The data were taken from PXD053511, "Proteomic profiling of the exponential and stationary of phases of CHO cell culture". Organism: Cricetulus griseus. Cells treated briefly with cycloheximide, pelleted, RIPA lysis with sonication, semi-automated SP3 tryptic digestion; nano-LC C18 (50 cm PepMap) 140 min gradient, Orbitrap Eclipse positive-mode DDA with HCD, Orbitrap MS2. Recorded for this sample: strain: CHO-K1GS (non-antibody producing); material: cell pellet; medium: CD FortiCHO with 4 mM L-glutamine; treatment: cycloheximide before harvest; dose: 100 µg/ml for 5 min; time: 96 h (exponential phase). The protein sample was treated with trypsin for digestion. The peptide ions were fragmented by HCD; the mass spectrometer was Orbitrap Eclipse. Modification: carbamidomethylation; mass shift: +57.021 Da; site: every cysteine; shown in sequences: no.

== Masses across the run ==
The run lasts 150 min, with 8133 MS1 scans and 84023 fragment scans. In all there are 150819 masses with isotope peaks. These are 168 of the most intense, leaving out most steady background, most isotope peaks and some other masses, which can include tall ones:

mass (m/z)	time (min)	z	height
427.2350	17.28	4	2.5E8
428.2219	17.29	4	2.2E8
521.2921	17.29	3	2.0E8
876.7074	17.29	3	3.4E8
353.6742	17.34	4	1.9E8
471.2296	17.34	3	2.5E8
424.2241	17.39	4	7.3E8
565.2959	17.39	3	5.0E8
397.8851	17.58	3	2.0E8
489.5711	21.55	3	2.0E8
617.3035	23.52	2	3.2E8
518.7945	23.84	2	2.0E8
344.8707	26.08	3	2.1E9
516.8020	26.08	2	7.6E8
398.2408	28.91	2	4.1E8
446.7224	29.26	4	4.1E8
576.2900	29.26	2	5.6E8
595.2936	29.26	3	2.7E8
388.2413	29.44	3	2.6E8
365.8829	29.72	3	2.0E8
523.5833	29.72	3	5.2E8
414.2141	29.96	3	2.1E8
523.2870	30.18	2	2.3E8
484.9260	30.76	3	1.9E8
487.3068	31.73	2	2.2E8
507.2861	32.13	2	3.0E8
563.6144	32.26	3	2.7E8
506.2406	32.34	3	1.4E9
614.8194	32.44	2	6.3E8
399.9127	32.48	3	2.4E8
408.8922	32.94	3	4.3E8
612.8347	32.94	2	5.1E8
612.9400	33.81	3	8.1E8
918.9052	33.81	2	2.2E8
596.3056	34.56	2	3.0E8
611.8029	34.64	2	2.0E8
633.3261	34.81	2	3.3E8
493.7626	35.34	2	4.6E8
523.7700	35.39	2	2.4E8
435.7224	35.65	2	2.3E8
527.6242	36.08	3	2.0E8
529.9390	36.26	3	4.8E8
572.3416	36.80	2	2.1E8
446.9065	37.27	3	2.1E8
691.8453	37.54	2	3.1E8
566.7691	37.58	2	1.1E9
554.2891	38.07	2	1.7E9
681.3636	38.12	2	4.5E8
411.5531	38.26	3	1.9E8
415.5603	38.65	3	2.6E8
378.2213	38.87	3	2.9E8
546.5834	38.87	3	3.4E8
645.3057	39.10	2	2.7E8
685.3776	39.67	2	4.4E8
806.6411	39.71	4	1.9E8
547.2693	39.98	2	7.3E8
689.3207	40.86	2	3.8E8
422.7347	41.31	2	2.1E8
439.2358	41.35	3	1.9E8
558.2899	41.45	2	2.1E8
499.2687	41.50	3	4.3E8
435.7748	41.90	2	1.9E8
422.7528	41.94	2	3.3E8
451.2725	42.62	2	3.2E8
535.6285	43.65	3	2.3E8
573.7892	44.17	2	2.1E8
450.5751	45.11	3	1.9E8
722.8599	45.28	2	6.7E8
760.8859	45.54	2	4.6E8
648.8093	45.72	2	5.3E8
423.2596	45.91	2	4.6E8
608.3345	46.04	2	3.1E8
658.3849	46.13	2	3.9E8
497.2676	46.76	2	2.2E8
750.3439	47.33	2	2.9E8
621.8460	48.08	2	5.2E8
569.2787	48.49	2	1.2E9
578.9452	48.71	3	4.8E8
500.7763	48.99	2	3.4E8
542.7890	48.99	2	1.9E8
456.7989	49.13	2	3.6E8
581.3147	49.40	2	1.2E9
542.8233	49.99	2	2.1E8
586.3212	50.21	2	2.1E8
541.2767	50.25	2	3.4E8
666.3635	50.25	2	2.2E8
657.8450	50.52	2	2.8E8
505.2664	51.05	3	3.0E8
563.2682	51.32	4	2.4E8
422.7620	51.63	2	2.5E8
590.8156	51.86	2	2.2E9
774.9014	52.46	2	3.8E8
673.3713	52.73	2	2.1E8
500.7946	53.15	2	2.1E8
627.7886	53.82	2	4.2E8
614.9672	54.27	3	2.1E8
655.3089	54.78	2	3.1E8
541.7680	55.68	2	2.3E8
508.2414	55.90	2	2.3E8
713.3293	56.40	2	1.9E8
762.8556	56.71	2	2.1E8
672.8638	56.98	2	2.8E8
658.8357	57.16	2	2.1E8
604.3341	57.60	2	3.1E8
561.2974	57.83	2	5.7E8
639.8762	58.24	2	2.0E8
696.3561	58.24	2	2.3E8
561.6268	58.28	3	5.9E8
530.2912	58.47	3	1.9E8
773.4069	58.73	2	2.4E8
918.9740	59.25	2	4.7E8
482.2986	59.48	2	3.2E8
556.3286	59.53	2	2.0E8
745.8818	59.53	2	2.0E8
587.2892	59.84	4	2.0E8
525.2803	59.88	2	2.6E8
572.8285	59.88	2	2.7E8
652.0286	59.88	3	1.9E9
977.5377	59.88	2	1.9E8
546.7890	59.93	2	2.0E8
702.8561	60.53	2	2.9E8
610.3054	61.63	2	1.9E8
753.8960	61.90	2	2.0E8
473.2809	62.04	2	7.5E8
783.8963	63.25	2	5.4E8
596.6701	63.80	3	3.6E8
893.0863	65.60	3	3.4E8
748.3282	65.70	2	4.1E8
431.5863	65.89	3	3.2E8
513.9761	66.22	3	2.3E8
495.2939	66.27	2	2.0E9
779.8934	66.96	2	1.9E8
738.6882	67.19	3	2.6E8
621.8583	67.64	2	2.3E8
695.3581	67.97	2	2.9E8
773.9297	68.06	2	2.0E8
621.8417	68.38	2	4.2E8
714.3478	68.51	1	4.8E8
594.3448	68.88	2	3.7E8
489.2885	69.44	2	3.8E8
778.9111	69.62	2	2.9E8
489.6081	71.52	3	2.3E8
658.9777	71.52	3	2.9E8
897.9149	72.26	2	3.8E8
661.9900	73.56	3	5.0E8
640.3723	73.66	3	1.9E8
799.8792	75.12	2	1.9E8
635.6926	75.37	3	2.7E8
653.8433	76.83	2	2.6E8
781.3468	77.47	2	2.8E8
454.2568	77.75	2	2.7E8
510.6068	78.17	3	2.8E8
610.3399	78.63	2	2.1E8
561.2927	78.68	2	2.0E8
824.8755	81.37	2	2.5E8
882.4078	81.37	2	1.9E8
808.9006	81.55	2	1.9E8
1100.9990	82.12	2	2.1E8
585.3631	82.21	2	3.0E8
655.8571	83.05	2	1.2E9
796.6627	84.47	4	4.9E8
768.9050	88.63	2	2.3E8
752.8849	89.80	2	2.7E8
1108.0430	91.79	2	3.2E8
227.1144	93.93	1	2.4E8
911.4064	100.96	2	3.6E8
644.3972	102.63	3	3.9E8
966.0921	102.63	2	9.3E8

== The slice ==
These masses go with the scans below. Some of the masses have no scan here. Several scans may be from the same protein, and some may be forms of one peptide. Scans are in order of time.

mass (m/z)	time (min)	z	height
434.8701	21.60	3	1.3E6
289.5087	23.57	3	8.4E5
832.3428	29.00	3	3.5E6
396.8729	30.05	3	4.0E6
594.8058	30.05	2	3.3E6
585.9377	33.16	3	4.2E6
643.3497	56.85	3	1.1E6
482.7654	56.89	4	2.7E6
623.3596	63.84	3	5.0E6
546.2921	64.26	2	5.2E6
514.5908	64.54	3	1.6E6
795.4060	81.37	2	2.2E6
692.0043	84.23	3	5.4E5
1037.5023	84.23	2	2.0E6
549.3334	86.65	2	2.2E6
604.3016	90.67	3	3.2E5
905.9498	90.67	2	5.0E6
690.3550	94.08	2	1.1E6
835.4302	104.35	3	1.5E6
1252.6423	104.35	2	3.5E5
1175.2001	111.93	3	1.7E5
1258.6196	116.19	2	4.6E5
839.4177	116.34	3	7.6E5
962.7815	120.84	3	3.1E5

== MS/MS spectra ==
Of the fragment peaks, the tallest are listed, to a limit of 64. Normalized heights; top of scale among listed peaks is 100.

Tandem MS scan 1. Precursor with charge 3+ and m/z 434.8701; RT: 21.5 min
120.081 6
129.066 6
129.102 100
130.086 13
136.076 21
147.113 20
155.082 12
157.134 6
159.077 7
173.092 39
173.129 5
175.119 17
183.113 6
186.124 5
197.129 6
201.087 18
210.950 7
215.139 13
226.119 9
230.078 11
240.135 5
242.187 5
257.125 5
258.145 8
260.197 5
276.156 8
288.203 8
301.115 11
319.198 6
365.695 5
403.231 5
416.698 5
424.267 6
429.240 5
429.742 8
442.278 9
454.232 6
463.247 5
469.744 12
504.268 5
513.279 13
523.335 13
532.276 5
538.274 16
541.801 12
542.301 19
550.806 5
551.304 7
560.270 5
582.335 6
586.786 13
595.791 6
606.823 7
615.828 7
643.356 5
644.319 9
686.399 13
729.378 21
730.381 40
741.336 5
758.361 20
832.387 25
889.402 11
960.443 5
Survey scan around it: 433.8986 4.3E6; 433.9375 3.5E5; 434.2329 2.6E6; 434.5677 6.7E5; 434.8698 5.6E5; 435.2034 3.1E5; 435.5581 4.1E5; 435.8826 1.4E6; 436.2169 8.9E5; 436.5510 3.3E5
Suggested sequence: INDAMNMGHTAK (confidence 0.90)
Marked peaks: 129.102 = y1-H2O; 130.086 = y1-NH3; 147.113 = y1; 319.198 = y3; 513.279 = y5; 644.319 = y6; 741.336 = y7-NH3; 758.361 = y7; 889.402 = y8; 960.443 = y9
Likely interfering peptide: RPAVVYIGSAGKPHER (4+, m/z 435.00): 175.119 = y1; 424.267 = b4; 523.335 = b5; 538.274 = y4; 686.399 = b6

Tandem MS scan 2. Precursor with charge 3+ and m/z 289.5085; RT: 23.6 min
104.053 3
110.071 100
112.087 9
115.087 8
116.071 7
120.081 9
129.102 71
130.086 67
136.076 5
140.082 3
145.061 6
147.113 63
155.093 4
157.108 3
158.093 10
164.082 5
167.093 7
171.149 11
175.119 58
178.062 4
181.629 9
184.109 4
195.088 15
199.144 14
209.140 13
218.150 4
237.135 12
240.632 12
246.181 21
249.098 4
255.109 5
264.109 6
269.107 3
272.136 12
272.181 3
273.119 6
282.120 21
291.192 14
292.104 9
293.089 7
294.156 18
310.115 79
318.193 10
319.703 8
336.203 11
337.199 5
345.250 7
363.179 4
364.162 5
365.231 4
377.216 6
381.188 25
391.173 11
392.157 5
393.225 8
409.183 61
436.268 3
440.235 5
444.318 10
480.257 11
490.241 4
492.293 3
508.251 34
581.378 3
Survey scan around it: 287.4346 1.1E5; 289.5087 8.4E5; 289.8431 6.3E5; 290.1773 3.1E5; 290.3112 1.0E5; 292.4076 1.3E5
Suggested sequence: none found

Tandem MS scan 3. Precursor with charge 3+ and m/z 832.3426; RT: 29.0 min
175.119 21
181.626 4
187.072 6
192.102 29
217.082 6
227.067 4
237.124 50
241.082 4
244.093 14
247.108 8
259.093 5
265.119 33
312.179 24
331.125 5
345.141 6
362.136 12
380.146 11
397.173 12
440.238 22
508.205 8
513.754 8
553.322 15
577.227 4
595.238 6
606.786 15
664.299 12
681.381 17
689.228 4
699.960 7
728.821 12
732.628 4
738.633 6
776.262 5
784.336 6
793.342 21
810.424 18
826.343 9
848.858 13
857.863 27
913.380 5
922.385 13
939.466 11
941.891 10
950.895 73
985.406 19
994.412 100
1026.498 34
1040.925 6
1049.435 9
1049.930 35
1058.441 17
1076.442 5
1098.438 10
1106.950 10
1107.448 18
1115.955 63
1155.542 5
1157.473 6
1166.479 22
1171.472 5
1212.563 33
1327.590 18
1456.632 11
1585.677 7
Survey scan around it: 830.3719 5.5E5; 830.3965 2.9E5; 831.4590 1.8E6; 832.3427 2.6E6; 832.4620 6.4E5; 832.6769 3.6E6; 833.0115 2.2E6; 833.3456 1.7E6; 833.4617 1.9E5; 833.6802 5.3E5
Suggested sequence: YTDQSGEEEEDGESEEQLQHR (confidence 0.99)
Marked peaks: 175.119 = y1; 187.072 = int(GE); 217.082 = int(TD); 237.124 = a2; 241.082 = int(EE-H2O); 244.093 = int(DQ); 247.108 = b2-H2O; 259.093 = int(EE); 265.119 = b2; 312.179 = y2; 331.125 = int(DQS); 345.141 = int(TDQ); 362.136 = b3-H2O; 380.146 = b3; 440.238 = y3; 508.205 = b4; 513.754 = y8²⁺; 553.322 = y4; 577.227 = b5-H2O; 595.238 = b5; 606.786 = y10²⁺; 664.299 = y11²⁺; 681.381 = y5; 728.821 = y12²⁺; 784.336 = y13-H2O²⁺; 793.342 = y13²⁺; 810.424 = y6; 826.343 = precursor-H2O³⁺; 848.858 = y14-H2O²⁺; 857.863 = y14²⁺; 913.380 = y15-H2O²⁺; 922.385 = y15²⁺; 939.466 = y7; 941.891 = y16-H2O²⁺; 950.895 = y16²⁺; 985.406 = y17-H2O²⁺; 994.412 = y17²⁺; 1026.498 = y8; 1049.435 = y18-H2O²⁺; 1049.930 = y18-NH3²⁺; 1058.441 = y18²⁺; 1106.950 = y19-H2O²⁺; 1107.448 = y19-NH3²⁺; 1115.955 = y19²⁺; 1155.542 = y9; 1157.473 = y20-H2O²⁺; 1166.479 = y20²⁺; 1212.563 = y10; 1327.590 = y11; 1456.632 = y12; 1585.677 = y13

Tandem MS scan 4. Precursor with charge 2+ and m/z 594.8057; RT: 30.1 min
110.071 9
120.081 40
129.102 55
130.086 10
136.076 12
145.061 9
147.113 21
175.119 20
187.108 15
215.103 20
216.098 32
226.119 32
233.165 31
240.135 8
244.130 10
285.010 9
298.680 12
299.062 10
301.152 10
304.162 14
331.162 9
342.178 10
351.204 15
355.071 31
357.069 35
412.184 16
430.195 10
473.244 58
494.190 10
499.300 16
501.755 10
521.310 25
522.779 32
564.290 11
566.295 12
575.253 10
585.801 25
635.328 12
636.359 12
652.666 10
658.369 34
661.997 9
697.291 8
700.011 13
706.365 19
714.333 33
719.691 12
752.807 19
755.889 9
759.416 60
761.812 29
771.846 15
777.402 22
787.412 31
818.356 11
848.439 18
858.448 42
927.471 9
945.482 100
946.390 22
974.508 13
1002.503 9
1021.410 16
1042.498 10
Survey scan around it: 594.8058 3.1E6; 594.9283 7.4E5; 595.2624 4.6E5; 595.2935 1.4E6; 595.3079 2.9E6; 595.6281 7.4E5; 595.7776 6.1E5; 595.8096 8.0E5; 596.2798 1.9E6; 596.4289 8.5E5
Suggested sequence: GSVSAEHGLGFK (confidence 0.99)
Marked peaks: 110.071 = imm(H); 120.081 = imm(F); 129.102 = y1-H2O; 130.086 = y1-NH3; 145.061 = b2; 147.113 = y1; 187.108 = int(SV); 226.119 = b3-H2O; 244.130 = b3; 331.162 = b4; 351.204 = y3; 473.244 = y9²⁺; 521.310 = y5; 522.779 = y10²⁺; 566.295 = y11²⁺; 585.801 = precursor-H2O²⁺; 658.369 = y6; 787.412 = y7; 858.448 = y8; 927.471 = y9-H2O; 945.482 = y9; 1042.498 = b11

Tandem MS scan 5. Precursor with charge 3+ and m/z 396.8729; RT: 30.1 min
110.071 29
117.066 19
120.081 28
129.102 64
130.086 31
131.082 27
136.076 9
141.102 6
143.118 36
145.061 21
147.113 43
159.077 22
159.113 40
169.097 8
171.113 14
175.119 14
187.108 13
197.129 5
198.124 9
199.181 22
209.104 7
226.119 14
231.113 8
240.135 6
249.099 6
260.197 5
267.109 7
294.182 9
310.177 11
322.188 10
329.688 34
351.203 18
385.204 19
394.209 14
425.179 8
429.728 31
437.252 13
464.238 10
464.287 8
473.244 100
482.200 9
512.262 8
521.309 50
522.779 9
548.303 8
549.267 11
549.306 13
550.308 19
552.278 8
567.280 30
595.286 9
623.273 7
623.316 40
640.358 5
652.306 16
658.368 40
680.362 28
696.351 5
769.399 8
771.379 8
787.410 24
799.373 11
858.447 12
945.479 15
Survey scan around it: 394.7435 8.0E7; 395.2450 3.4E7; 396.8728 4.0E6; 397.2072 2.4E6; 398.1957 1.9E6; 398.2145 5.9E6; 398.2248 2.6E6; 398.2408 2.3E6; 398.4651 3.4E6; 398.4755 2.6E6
Same neutral mass as scan 4, at another charge and at about the same time. Shared peaks include scan 4's y3, y5, y6, y7, y8, y9, y9²⁺ and y10²⁺.
Suggested sequence: GSVSAEHGLGFK (confidence 0.99)
Marked peaks: 110.071 = imm(H); 117.066 = a2; 120.081 = imm(F); 129.102 = y1-H2O; 130.086 = y1-NH3; 131.082 = int(SA-CO); 143.118 = int(GL-CO); 145.061 = b2; 147.113 = y1; 159.077 = int(SA); 159.113 = int(SV-CO); 169.097 = int(SV-H2O); 171.113 = int(GL); 187.108 = int(SV); 226.119 = b3-H2O; 249.099 = int(EH-H2O); 267.109 = int(EH); 294.182 = y2; 329.688 = y6²⁺; 351.203 = y3; 385.204 = y7-H2O²⁺; 394.209 = y7²⁺; 425.179 = int(SAEH); 429.728 = y8²⁺; 464.238 = y9-H2O²⁺; 464.287 = y4; 473.244 = y9²⁺; 521.309 = y5; 522.779 = y10²⁺; 658.368 = y6; 769.399 = y7-H2O; 787.410 = y7; 858.447 = y8; 945.479 = y9

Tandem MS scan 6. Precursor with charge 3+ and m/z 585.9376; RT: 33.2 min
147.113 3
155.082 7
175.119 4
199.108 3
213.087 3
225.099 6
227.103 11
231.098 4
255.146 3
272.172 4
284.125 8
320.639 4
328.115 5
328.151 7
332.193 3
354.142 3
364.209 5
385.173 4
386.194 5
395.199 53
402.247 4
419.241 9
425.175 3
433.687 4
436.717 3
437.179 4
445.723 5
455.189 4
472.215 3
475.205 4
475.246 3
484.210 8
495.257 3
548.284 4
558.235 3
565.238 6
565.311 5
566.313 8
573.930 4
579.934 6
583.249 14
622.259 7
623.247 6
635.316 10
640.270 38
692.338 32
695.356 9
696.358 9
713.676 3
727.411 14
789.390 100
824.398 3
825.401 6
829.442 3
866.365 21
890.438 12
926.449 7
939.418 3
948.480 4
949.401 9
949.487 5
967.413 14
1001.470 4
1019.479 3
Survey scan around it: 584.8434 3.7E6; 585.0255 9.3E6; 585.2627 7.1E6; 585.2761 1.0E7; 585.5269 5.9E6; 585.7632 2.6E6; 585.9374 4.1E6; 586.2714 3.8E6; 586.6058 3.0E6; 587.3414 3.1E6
Suggested sequence: HSETQGPETPGSEFPR (confidence 0.99)
Marked peaks: 155.082 = int(GP); 175.119 = y1; 199.108 = int(TP); 213.087 = int(ET-H2O); 225.099 = b2; 227.103 = int(PE); 231.098 = int(ET); 255.146 = y2-NH3; 272.172 = y2; 284.125 = int(GPE); 320.639 = b6²⁺; 328.151 = int(PET); 354.142 = b3; 385.173 = int(GPET); 386.194 = y7-H2O²⁺; 395.199 = y7²⁺; 419.241 = y3; 425.175 = b8-NH3²⁺; 433.687 = b8²⁺; 436.717 = y8-H2O²⁺; 437.179 = b4-H2O; 445.723 = y8²⁺; 455.189 = b4; 475.205 = b9-H2O²⁺; 484.210 = b9²⁺; 548.284 = y4; 565.238 = b5-H2O; 579.934 = precursor-H2O³⁺; 583.249 = b5; 622.259 = b6-H2O; 623.247 = b6-NH3; 635.316 = y5; 640.270 = b6; 692.338 = y6; 789.390 = y7; 866.365 = b8; 890.438 = y8; 939.418 = a9; 949.401 = b9-H2O; 967.413 = b9; 1001.470 = y9-H2O; 1019.479 = y9

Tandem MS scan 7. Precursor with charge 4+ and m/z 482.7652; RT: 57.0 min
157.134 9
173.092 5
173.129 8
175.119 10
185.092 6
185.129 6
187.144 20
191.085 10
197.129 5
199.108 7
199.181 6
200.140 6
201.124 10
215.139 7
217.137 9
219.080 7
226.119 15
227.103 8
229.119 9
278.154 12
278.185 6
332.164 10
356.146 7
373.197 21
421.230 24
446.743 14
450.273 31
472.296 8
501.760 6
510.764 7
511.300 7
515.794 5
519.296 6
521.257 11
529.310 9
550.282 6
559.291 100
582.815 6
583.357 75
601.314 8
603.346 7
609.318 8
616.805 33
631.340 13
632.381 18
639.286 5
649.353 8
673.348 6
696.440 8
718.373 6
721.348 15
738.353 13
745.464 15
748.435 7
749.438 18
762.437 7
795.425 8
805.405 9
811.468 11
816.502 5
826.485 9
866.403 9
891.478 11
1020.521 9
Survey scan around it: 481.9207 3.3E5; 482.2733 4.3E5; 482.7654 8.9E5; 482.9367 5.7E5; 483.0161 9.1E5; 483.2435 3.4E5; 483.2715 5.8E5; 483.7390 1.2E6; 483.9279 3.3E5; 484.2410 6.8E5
Suggested sequence: LRVDVLDPEELKSESAK (confidence 0.99)
Marked peaks: 199.108 = int(PE-CO); 200.140 = y2-H2O; 201.124 = y2-NH3; 227.103 = int(PE); 229.119 = int(LD); 356.146 = int(PEE); 373.197 = y10³⁺; 501.760 = y9-H2O²⁺; 510.764 = y9²⁺; 521.257 = y5; 550.282 = y10-H2O²⁺; 559.291 = y10²⁺; 583.357 = b5; 616.805 = y11²⁺; 631.340 = y6-H2O; 649.353 = y6; 673.348 = y12²⁺; 696.440 = b6; 762.437 = y7; 811.468 = b7; 891.478 = y8; 1020.521 = y9

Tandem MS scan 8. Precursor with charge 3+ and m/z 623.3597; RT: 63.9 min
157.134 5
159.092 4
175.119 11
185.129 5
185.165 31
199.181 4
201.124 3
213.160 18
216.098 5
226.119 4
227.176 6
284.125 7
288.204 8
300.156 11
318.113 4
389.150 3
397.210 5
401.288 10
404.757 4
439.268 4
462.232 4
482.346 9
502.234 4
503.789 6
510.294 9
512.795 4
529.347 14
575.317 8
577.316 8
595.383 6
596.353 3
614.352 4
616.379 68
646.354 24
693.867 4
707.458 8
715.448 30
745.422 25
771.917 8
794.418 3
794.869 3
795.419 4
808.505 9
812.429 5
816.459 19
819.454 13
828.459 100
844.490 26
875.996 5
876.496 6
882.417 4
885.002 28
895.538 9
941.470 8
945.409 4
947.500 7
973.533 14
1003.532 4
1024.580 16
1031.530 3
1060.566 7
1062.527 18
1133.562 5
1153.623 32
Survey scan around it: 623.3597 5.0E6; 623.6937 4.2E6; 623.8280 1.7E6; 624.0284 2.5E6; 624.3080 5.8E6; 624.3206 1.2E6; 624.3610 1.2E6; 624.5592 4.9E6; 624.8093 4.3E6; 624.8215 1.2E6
Suggested sequence: VLLRPQTSEEVSQILR (confidence 0.99)
Marked peaks: 175.119 = y1; 185.165 = a2; 199.181 = int(LL-CO); 213.160 = b2; 216.098 = int(SQ); 226.119 = int(PQ); 227.176 = int(LL); 288.204 = y2; 401.288 = y3; 404.757 = b7²⁺; 439.268 = b8-H2O²⁺; 482.346 = b4; 503.789 = b9-H2O²⁺; 512.795 = b9²⁺; 529.347 = y4; 577.316 = b10²⁺; 616.379 = y5; 693.867 = y12²⁺; 707.458 = b6; 715.448 = y6; 771.917 = y13²⁺; 808.505 = b7; 819.454 = y14-H2O²⁺; 828.459 = y14²⁺; 844.490 = y7; 875.996 = y15-H2O²⁺; 876.496 = y15-NH3²⁺; 885.002 = y15²⁺; 895.538 = b8; 973.533 = y8; 1024.580 = b9; 1060.566 = y9; 1153.623 = b10
Likely interfering peptide: LADMAVALESAR (2+, m/z 623.83): 185.129 = b2; 300.156 = b3; 462.232 = y4; 502.234 = b5; 575.317 = y5; 646.354 = y6; 745.422 = y7; 816.459 = y8; 947.500 = y9; 1062.527 = y10; 1133.562 = y11

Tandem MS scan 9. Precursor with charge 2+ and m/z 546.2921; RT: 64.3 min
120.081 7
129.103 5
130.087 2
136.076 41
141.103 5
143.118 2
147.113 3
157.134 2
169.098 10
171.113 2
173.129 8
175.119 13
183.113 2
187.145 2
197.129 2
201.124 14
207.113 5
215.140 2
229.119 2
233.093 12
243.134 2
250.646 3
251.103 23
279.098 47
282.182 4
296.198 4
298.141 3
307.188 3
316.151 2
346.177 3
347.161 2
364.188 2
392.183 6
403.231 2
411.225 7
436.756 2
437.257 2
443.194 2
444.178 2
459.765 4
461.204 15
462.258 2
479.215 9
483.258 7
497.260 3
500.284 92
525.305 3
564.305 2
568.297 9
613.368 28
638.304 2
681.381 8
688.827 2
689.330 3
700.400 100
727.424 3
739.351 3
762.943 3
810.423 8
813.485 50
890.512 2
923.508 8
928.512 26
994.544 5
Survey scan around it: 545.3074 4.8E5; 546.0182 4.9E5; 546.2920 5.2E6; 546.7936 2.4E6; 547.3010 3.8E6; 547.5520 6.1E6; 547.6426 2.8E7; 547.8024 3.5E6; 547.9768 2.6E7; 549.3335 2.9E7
Suggested sequence: YDISLPVER (confidence 0.99)
Marked peaks: 136.076 = imm(Y); 173.129 = int(IS-CO); 175.119 = y1; 183.113 = int(IS-H2O); 197.129 = int(PV); 201.124 = int(IS); 229.119 = int(DI); 250.646 = y4²⁺; 251.103 = a2; 279.098 = b2; 298.141 = int(DIS-H2O); 307.188 = y5²⁺; 316.151 = int(DIS); 364.188 = a3; 392.183 = b3; 403.231 = y3; 461.204 = b4-H2O; 479.215 = b4; 483.258 = y4-NH3; 500.284 = y4; 613.368 = y5; 700.400 = y6; 813.485 = y7; 928.512 = y8

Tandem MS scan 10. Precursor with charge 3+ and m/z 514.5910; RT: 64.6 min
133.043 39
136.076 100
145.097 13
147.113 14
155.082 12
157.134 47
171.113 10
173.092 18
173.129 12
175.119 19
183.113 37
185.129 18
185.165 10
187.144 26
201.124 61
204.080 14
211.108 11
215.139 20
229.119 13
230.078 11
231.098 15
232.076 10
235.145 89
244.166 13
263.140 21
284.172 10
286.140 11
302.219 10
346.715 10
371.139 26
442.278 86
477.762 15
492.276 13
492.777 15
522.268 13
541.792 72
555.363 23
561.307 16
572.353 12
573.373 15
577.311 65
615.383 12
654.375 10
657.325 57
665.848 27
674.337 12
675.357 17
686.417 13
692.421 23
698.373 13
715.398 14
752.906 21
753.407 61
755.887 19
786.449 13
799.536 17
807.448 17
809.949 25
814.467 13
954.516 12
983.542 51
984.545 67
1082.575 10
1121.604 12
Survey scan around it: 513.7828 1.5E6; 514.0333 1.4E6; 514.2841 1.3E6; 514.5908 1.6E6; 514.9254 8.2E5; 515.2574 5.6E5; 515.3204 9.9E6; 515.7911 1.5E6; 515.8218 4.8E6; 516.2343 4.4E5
Suggested sequence: EVCAGAFDHLPGLR (confidence 0.99)
Marked peaks: 133.043 = imm(C(cam)); 175.119 = y1; 201.124 = a2; 211.108 = b2-H2O; 229.119 = b2; 346.715 = y6²⁺; 371.139 = b3-H2O; 442.278 = y4; 477.762 = y8²⁺; 541.792 = y10²⁺; 555.363 = y5; 577.311 = y11²⁺; 657.325 = y12²⁺; 692.421 = y6; 807.448 = y7; 954.516 = y8; 1082.575 = y10

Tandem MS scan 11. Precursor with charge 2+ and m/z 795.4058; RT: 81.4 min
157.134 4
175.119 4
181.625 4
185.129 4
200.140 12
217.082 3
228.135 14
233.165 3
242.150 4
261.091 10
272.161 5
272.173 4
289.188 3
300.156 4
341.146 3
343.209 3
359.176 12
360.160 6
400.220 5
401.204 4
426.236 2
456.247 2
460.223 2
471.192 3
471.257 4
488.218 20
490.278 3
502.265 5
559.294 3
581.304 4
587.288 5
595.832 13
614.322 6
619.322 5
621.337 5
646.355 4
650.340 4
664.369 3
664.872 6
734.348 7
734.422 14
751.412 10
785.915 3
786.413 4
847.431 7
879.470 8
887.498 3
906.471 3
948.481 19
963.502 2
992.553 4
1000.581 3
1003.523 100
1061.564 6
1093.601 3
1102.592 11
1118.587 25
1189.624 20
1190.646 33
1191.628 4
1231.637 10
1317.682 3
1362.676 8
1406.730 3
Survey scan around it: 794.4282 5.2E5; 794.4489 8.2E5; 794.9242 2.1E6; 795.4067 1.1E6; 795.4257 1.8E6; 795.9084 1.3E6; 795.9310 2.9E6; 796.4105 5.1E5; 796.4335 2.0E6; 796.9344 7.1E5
Suggested sequence: NLMEVPGDLPSYVR (confidence 0.99)
Marked peaks: 175.119 = y1; 200.140 = a2; 228.135 = b2; 261.091 = int(ME); 359.176 = b3; 360.160 = int(MEV); 460.223 = a4; 471.192 = b4-NH3; 488.218 = b4; 502.265 = y9²⁺; 559.294 = a5; 587.288 = b5; 621.337 = y5; 734.422 = y6; 906.471 = y8; 1003.523 = y9; 1102.592 = y10; 1231.637 = y11; 1362.676 = y12

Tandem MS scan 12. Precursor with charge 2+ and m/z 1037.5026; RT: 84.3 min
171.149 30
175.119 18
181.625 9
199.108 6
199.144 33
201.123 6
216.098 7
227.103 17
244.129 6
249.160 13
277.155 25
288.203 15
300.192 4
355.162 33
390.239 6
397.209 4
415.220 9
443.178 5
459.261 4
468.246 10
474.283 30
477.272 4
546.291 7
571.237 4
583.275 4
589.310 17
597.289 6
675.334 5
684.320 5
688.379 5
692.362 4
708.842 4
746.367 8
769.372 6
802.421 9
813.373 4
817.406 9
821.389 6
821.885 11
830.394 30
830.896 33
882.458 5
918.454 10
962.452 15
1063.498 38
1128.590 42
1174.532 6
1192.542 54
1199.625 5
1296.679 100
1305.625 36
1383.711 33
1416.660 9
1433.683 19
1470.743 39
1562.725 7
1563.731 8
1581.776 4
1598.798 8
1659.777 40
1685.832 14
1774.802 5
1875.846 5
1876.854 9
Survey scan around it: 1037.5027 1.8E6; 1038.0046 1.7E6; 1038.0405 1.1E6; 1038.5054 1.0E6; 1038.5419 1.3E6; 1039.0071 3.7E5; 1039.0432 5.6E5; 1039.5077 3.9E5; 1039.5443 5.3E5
Suggested sequence: VVTDPEQLETCNVDWLR (confidence 0.99)
Marked peaks: 171.149 = a2; 175.119 = y1; 199.108 = int(PE-CO); 199.144 = b2; 201.123 = int(VT); 227.103 = int(PE); 288.203 = y2; 300.192 = b3; 355.162 = int(PEQ); 397.209 = b4-H2O; 415.220 = b4; 443.178 = int(TDPE); 468.246 = int(PEQL); 474.283 = y3; 589.310 = y4; 597.289 = int(PEQLE); 688.379 = y5; 769.372 = b7; 802.421 = y6; 821.389 = y13-H2O²⁺; 821.885 = y13-NH3²⁺; 830.394 = y13²⁺; 830.896 = y13²⁺ iso1; 882.458 = b8; 962.452 = y7; 1063.498 = y8; 1174.532 = y9-H2O; 1192.542 = y9; 1305.625 = y10; 1416.660 = y11-NH3; 1433.683 = y11; 1562.725 = y12; 1563.731 = y12 iso1; 1659.777 = y13; 1774.802 = y14; 1875.846 = y15; 1876.854 = y15 iso1
Likely interfering peptide: YLLSQSSPAPLTAAEEELR (2+, m/z 1038.04): 277.155 = b2; 390.239 = b3; 477.272 = b4; 546.291 = y4; 675.334 = y5; 692.362 = b6; 746.367 = y6; 817.406 = y7; 918.454 = y8; 1128.590 = y10; 1199.625 = y11; 1296.679 = y12; 1383.711 = y13; 1470.743 = y14; 1598.798 = y15; 1685.832 = y16

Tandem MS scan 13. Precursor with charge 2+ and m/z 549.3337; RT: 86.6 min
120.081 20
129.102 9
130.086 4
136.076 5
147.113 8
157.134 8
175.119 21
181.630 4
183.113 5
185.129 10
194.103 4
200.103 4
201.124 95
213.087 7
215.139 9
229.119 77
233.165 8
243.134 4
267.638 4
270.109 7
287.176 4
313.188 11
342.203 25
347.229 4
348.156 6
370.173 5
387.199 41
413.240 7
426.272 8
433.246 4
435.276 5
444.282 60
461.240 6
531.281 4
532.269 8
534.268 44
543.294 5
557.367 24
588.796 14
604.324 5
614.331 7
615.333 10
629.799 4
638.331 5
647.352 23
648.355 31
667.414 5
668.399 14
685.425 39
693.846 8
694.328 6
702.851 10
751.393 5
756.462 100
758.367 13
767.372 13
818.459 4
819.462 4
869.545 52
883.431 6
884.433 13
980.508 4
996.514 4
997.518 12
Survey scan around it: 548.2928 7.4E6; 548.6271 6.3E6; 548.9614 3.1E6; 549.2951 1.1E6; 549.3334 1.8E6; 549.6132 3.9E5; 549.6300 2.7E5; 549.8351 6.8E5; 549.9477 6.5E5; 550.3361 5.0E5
Suggested sequence: DLLAQLPSLK (confidence 0.99)
Marked peaks: 129.102 = y1-H2O; 130.086 = y1-NH3; 147.113 = y1; 157.134 = int(LA-CO); 185.129 = int(LA); 200.103 = int(AQ); 201.124 = a2; 229.119 = b2; 313.188 = int(LAQ); 342.203 = b3; 347.229 = y3; 413.240 = b4; 426.272 = y4-H2O; 435.276 = y8²⁺; 444.282 = y4; 557.367 = y5; 667.414 = y6-H2O; 668.399 = y6-NH3; 685.425 = y6; 756.462 = y7; 869.545 = y8
Likely interfering peptide: DKWLAPDGLIFPDR (3+, m/z 548.29): 175.119 = y1; 387.199 = y3; 534.268 = y4; 543.294 = b4; 614.331 = b5; 647.352 = y5; 883.431 = b8; 996.514 = b9

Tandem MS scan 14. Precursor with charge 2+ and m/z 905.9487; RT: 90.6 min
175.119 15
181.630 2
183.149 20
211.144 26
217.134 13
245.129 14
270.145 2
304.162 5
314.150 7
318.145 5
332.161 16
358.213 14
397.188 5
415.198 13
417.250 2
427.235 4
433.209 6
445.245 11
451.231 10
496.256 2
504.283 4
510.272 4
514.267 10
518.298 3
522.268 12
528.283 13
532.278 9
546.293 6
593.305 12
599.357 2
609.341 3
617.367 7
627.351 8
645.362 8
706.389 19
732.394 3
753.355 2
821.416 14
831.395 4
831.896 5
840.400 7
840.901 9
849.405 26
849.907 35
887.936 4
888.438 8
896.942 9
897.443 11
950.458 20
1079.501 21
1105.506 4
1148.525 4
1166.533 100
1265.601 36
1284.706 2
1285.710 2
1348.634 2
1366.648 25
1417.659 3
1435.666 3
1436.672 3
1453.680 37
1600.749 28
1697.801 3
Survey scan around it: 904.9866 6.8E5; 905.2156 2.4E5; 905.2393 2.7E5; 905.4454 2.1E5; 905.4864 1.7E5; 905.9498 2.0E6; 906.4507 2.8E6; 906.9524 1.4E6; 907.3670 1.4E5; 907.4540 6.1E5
Suggested sequence: LPFSTVSEEDLAAFER (confidence 0.99)
Marked peaks: 175.119 = y1; 183.149 = a2; 211.144 = b2; 217.134 = int(PF-CO); 245.129 = int(PF); 304.162 = y2; 314.150 = int(PFS-H2O); 332.161 = int(PFS); 358.213 = b3; 417.250 = a4; 427.235 = b4-H2O; 433.209 = int(PFST); 445.245 = b4; 451.231 = y3; 518.298 = a5; 522.268 = y4; 528.283 = b5-H2O; 532.278 = int(PFSTV); 546.293 = b5; 593.305 = y5; 617.367 = a6; 627.351 = b6-H2O; 645.362 = b6; 706.389 = y6; 732.394 = b7; 821.416 = y7; 840.400 = y15-H2O²⁺; 840.901 = y15-H2O²⁺ iso1; 849.405 = y15²⁺; 849.907 = y15²⁺ iso1; 896.942 = precursor-H2O²⁺; 897.443 = precursor-H2O²⁺ iso1; 950.458 = y8; 1079.501 = y9; 1105.506 = b10; 1148.525 = y10-H2O; 1166.533 = y10; 1265.601 = y11; 1348.634 = y12-H2O; 1366.648 = y12; 1435.666 = y13-H2O; 1436.672 = y13-H2O iso1; 1453.680 = y13; 1600.749 = y14; 1697.801 = y15

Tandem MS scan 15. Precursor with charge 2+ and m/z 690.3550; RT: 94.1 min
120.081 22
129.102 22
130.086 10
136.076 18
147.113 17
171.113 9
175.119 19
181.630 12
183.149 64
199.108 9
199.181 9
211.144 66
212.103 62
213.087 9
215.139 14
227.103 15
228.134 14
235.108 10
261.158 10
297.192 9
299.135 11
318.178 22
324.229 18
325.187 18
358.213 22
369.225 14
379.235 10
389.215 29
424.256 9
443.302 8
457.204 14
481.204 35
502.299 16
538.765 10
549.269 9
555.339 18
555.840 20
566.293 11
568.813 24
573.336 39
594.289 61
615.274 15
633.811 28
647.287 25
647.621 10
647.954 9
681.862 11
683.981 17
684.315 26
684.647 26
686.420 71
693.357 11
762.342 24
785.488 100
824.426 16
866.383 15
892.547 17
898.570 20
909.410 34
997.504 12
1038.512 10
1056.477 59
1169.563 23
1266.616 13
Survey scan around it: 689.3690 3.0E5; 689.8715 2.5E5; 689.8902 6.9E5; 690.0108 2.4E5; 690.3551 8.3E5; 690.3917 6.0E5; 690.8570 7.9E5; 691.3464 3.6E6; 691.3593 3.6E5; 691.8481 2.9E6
Suggested sequence: not identified

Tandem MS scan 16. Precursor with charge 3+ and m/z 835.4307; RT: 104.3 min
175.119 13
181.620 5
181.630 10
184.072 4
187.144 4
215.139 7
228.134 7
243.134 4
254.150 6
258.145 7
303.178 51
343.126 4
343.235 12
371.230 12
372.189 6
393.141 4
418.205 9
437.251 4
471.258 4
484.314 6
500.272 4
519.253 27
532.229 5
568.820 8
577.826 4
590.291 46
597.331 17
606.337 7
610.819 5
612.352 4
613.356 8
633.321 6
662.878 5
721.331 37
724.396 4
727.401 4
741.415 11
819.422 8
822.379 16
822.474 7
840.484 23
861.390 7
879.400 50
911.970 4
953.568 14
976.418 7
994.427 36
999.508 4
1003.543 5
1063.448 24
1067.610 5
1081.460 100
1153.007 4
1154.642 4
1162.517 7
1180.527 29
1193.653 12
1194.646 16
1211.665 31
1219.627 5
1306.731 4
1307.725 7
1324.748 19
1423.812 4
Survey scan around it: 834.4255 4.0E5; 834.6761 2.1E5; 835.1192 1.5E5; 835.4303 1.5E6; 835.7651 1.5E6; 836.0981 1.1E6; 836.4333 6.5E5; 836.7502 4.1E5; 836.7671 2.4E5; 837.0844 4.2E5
Suggested sequence: LTGVLEQVLNSGLVSDGTMATDQR (confidence 0.99)
Marked peaks: 175.119 = y1; 187.144 = a2; 215.139 = b2; 228.134 = int(QV); 243.134 = int(LE); 254.150 = b3-H2O; 258.145 = int(TGV); 303.178 = y2; 343.235 = a4; 371.230 = b4; 372.189 = int(LNSG); 418.205 = y3; 484.314 = b5; 519.253 = y4; 532.229 = y10-H2O²⁺; 590.291 = y5; 613.356 = b6; 721.331 = y6; 741.415 = b7; 822.379 = y7; 822.474 = b8-H2O; 840.484 = b8; 861.390 = y8-H2O; 879.400 = y8; 953.568 = b9; 976.418 = y9-H2O; 994.427 = y9; 1063.448 = y10-H2O; 1067.610 = b10; 1081.460 = y10; 1154.642 = b11; 1162.517 = y11-H2O; 1180.527 = y11; 1193.653 = b12-H2O; 1194.646 = b12-NH3; 1211.665 = b12; 1306.731 = b13-H2O; 1307.725 = b13-NH3; 1324.748 = b13; 1423.812 = b14

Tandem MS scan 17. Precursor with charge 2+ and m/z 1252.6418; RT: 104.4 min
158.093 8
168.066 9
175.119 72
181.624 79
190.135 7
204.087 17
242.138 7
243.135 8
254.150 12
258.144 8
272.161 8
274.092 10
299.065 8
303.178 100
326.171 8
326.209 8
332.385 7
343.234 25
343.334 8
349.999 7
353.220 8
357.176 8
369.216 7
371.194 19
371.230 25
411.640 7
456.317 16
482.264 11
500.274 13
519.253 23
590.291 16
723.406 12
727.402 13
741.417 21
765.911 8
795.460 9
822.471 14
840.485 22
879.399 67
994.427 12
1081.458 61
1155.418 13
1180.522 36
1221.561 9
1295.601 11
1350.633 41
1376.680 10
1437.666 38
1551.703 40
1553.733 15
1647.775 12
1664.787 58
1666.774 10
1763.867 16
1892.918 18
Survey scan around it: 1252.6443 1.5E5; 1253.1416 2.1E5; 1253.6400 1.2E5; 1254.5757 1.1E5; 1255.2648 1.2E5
The same neutral mass as scan 16, at another charge and at about the same time. The peaks in common include scan 16's y1, y2, y4, y5, y8, y9, y10 and y11.
Suggested sequence: LTGVLEQVLNSGLVSDGTMATDQR (confidence 0.98)
Marked peaks: 158.093 = y1-NH3; 175.119 = y1; 243.135 = int(LE); 254.150 = b3-H2O; 258.144 = int(TGV); 272.161 = b3; 303.178 = y2; 343.234 = a4; 353.220 = b4-H2O; 357.176 = int(EQV); 371.194 = int(LEQ); 371.230 = b4; 519.253 = y4; 590.291 = y5; 723.406 = b7-H2O; 741.417 = b7; 822.471 = b8-H2O; 840.485 = b8; 879.399 = y8; 994.427 = y9; 1081.458 = y10; 1180.522 = y11; 1350.633 = y13; 1437.666 = y14; 1551.703 = y15; 1647.775 = y16-NH3; 1664.787 = y16; 1763.867 = y17

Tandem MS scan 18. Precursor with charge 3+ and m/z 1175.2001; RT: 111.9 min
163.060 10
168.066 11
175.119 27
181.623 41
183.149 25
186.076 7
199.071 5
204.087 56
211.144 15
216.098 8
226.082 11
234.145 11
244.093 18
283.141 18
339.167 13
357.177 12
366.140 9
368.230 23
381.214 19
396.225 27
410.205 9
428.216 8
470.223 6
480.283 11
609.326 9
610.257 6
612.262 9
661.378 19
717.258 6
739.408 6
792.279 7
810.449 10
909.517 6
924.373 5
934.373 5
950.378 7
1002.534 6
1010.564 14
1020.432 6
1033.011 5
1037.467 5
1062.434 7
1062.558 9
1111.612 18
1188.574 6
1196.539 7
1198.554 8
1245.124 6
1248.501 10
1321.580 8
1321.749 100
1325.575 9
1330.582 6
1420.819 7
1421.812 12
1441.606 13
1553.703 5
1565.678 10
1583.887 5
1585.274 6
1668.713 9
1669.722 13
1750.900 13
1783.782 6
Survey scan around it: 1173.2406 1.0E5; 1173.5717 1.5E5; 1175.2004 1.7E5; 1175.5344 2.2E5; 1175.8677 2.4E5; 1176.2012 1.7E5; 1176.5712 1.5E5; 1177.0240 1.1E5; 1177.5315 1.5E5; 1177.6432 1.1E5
Suggested sequence: GGAPIPGGSGSCSLMQADVLDLDEDEDDLEVFSK (confidence 0.90)
Marked peaks: 234.145 = y2; 283.141 = b4; 368.230 = a5; 381.214 = y3; 396.225 = b5; 480.283 = y4; 609.326 = y5; 1196.539 = y10; 1198.554 = b14; 1325.575 = y11; 1668.713 = y14; 1669.722 = y14 iso1
Likely interfering peptide: ENLASDMYLISQMDSDQYVPITTVANLDHIK (3+, m/z 1175.57): 244.093 = b2; 357.177 = b3; 428.216 = b4; 739.408 = y6; 810.449 = y7; 909.517 = y8; 924.373 = b8; 1010.564 = y9; 1037.467 = b9; 1111.612 = y10; 1321.749 = y12; 1420.819 = y13; 1583.887 = y14

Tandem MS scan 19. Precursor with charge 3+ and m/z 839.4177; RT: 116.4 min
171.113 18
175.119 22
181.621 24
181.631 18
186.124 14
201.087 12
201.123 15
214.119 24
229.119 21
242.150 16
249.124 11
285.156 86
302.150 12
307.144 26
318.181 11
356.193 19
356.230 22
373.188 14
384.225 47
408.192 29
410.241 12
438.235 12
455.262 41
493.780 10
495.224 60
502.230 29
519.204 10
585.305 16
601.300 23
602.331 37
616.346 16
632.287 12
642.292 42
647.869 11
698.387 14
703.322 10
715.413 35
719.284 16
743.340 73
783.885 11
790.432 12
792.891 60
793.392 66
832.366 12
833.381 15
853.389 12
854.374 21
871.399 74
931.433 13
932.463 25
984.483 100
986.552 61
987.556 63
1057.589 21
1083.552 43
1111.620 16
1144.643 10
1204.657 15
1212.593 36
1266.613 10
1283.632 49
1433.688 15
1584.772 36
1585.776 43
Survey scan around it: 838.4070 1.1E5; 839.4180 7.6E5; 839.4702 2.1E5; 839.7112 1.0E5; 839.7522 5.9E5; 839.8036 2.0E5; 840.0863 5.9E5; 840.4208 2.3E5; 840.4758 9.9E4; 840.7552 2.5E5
Suggested sequence: AVNVAFLGCPGFAEVLQTFSTCK (confidence 0.99)
Marked peaks: 171.113 = b2; 186.124 = int(VN-CO); 201.087 = int(AE); 201.123 = int(EV-CO); 214.119 = int(VN); 229.119 = int(EV); 242.150 = int(LQ); 249.124 = int(TF); 285.156 = b3; 302.150 = int(PGF); 307.144 = y2; 318.181 = int(VAF); 356.230 = a4; 373.188 = int(PGFA); 384.225 = b4; 408.192 = y3; 438.235 = b5-NH3; 455.262 = b5; 495.224 = y4; 502.230 = int(PGFAE); 585.305 = b6-NH3; 601.300 = int(PGFAEV); 602.331 = b6; 642.292 = y5; 698.387 = b7-NH3; 715.413 = b7; 743.340 = y6; 783.885 = y14-H2O²⁺; 792.891 = y14²⁺; 793.392 = y14²⁺ iso1; 853.389 = y7-H2O; 854.374 = y7-NH3; 871.399 = y7; 932.463 = b9; 984.483 = y8; 1083.552 = y9; 1212.593 = y10; 1266.613 = y11-NH3; 1283.632 = y11; 1433.688 = b14; 1584.772 = y14; 1585.776 = y14 iso1

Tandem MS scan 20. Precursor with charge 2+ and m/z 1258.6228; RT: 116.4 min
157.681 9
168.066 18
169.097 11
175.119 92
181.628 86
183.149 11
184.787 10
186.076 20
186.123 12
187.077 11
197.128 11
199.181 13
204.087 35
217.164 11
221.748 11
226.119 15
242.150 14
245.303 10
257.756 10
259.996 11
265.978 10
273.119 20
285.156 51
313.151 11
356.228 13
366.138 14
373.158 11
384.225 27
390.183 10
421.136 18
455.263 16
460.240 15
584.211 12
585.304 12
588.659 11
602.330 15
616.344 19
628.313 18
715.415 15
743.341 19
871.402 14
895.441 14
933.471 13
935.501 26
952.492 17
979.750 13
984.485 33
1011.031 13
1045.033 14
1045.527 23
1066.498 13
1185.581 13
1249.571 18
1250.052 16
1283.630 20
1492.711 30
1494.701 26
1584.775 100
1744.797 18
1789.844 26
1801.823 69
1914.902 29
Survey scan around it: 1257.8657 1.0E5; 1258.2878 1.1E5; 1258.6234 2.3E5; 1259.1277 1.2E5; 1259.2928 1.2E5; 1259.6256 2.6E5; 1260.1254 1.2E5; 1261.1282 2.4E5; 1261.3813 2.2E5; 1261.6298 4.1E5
Same neutral mass as scan 19, in a different charge state and at about the same time. Shared peaks include scan 19's b5, b6, b7, y6, y7, y8, y11 and y14.
Suggested sequence: AVNVAFLGCPGFAEVLQTFSTCK (confidence 0.99)
Marked peaks: 285.156 = b3; 356.228 = a4; 384.225 = b4; 390.183 = y3-H2O; 455.263 = b5; 585.304 = b6-NH3; 602.330 = b6; 715.415 = b7; 743.341 = y6; 871.402 = y7; 984.485 = y8; 1283.630 = y11; 1584.775 = y14; 1744.797 = y15; 1801.823 = y16; 1914.902 = y17

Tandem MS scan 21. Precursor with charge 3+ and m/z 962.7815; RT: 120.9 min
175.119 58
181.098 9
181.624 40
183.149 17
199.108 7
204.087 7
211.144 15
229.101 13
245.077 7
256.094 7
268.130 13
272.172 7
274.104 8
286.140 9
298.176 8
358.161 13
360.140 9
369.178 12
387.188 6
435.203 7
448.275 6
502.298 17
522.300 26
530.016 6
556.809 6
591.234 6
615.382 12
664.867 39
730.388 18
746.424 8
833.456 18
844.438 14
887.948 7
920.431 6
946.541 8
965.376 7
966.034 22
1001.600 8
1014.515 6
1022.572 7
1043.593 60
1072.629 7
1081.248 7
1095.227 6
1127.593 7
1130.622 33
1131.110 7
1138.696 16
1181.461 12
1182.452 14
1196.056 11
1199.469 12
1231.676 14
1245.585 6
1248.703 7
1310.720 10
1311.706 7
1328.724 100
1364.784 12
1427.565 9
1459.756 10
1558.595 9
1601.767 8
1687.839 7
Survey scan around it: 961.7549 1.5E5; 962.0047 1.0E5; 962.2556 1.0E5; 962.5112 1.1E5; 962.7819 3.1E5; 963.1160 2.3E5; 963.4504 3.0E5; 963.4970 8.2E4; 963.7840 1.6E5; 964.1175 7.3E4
Suggested sequence: DASLMDMNSFSPMMPTSPLSMINQIK (confidence 0.99)
Marked peaks: 181.098 = int(PT-H2O); 183.149 = int(PL-CO); 199.108 = int(PT); 211.144 = int(PL); 229.101 = int(PM); 256.094 = b3-H2O; 268.130 = int(PTS-H2O); 274.104 = b3; 286.140 = int(PTS); 298.176 = int(SPL); 360.140 = int(PMM); 369.178 = b4-H2O; 387.188 = b4; 502.298 = y4; 522.300 = y9²⁺; 556.809 = y10-H2O²⁺; 615.382 = y5; 664.867 = y12²⁺; 730.388 = y13²⁺; 746.424 = y6; 833.456 = y7; 844.438 = y15²⁺; 887.948 = y16²⁺; 946.541 = y8; 965.376 = b9; 1043.593 = y9; 1130.622 = y10; 1181.461 = b11-H2O; 1182.452 = b11-NH3; 1199.469 = b11; 1231.676 = y11; 1310.720 = y12-H2O; 1311.706 = y12-NH3; 1328.724 = y12; 1427.565 = b13; 1459.756 = y13; 1558.595 = b14

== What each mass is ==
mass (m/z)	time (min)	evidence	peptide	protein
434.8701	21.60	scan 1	INDAMNMGHTAK	Coq9
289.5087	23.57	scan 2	no label	-
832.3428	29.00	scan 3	YTDQSGEEEEDGESEEQLQHR	Coq9
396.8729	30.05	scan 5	GSVSAEHGLGFK	D2hgdh
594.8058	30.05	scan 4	GSVSAEHGLGFK	D2hgdh
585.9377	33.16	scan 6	HSETQGPETPGSEFPR	Coq9
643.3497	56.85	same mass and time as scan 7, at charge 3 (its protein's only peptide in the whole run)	LRVDVLDPEELKSESAK	Putative UPF0368 protein Cxorf26 like protein (A0A061HUS1) (rests on one peptide)
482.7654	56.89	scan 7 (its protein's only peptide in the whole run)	LRVDVLDPEELKSESAK	Putative UPF0368 protein Cxorf26 like protein (A0A061HUS1) (rests on one peptide)
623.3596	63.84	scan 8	VLLRPQTSEEVSQILR	D2hgdh
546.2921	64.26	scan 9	YDISLPVER	D2hgdh
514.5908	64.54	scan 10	EVCAGAFDHLPGLR	Tpbg
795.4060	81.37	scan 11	NLMEVPGDLPSYVR	Tpbg
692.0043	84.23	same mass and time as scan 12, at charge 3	VVTDPEQLETCNVDWLR	D2hgdh
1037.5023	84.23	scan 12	VVTDPEQLETCNVDWLR	D2hgdh
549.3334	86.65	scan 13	DLLAQLPSLK	Tpbg
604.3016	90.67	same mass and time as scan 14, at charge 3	LPFSTVSEEDLAAFER	D2hgdh
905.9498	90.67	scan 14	LPFSTVSEEDLAAFER	D2hgdh
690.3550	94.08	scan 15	no label	-
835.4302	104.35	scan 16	LTGVLEQVLNSGLVSDGTMATDQR	D2hgdh
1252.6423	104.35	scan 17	LTGVLEQVLNSGLVSDGTMATDQR	D2hgdh
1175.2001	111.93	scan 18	GGAPIPGGSGSCSLMQADVLDLDEDEDDLEVFSK	Sorting nexin-7 (A0A061IJP7)
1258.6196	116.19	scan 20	AVNVAFLGCPGFAEVLQTFSTCK	D2hgdh
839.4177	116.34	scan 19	AVNVAFLGCPGFAEVLQTFSTCK	D2hgdh
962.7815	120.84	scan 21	DASLMDMNSFSPMMPTSPLSMINQIK	Sorting nexin-7 (A0A061IJP7)

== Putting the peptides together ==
- Scans 1, 3 and 6: 3 peptides of Ubiquinone biosynthesis protein (Coq9, A0A8C2M0P7). These scans cover residues 62-77, 82-102 and 277-288 of its 318 residues.
- Scans 4, 5, 8, 9, 12, 14, 16, 17, 19 and 20: 7 peptides of D-2-hydroxyglutarate dehydrogenase, mitochondrial (D2hgdh, G3H4W2). These scans cover residues 71-86, 92-108, 116-131, 292-314, 368-391, 416-424 and 484-495 of its 535 residues.
- Scans 10, 11 and 13: 3 peptides of Trophoblast glycoprotein (Tpbg, A0A8C2LGN8). These scans cover residues 81-94, 132-145 and 234-243 of its 426 residues.
- Scans 18 and 21: 2 peptides of Sorting nexin-7 (H671_1g2680, A0A061IJP7). These scans cover residues 41-74 and 128-153 of its 518 residues.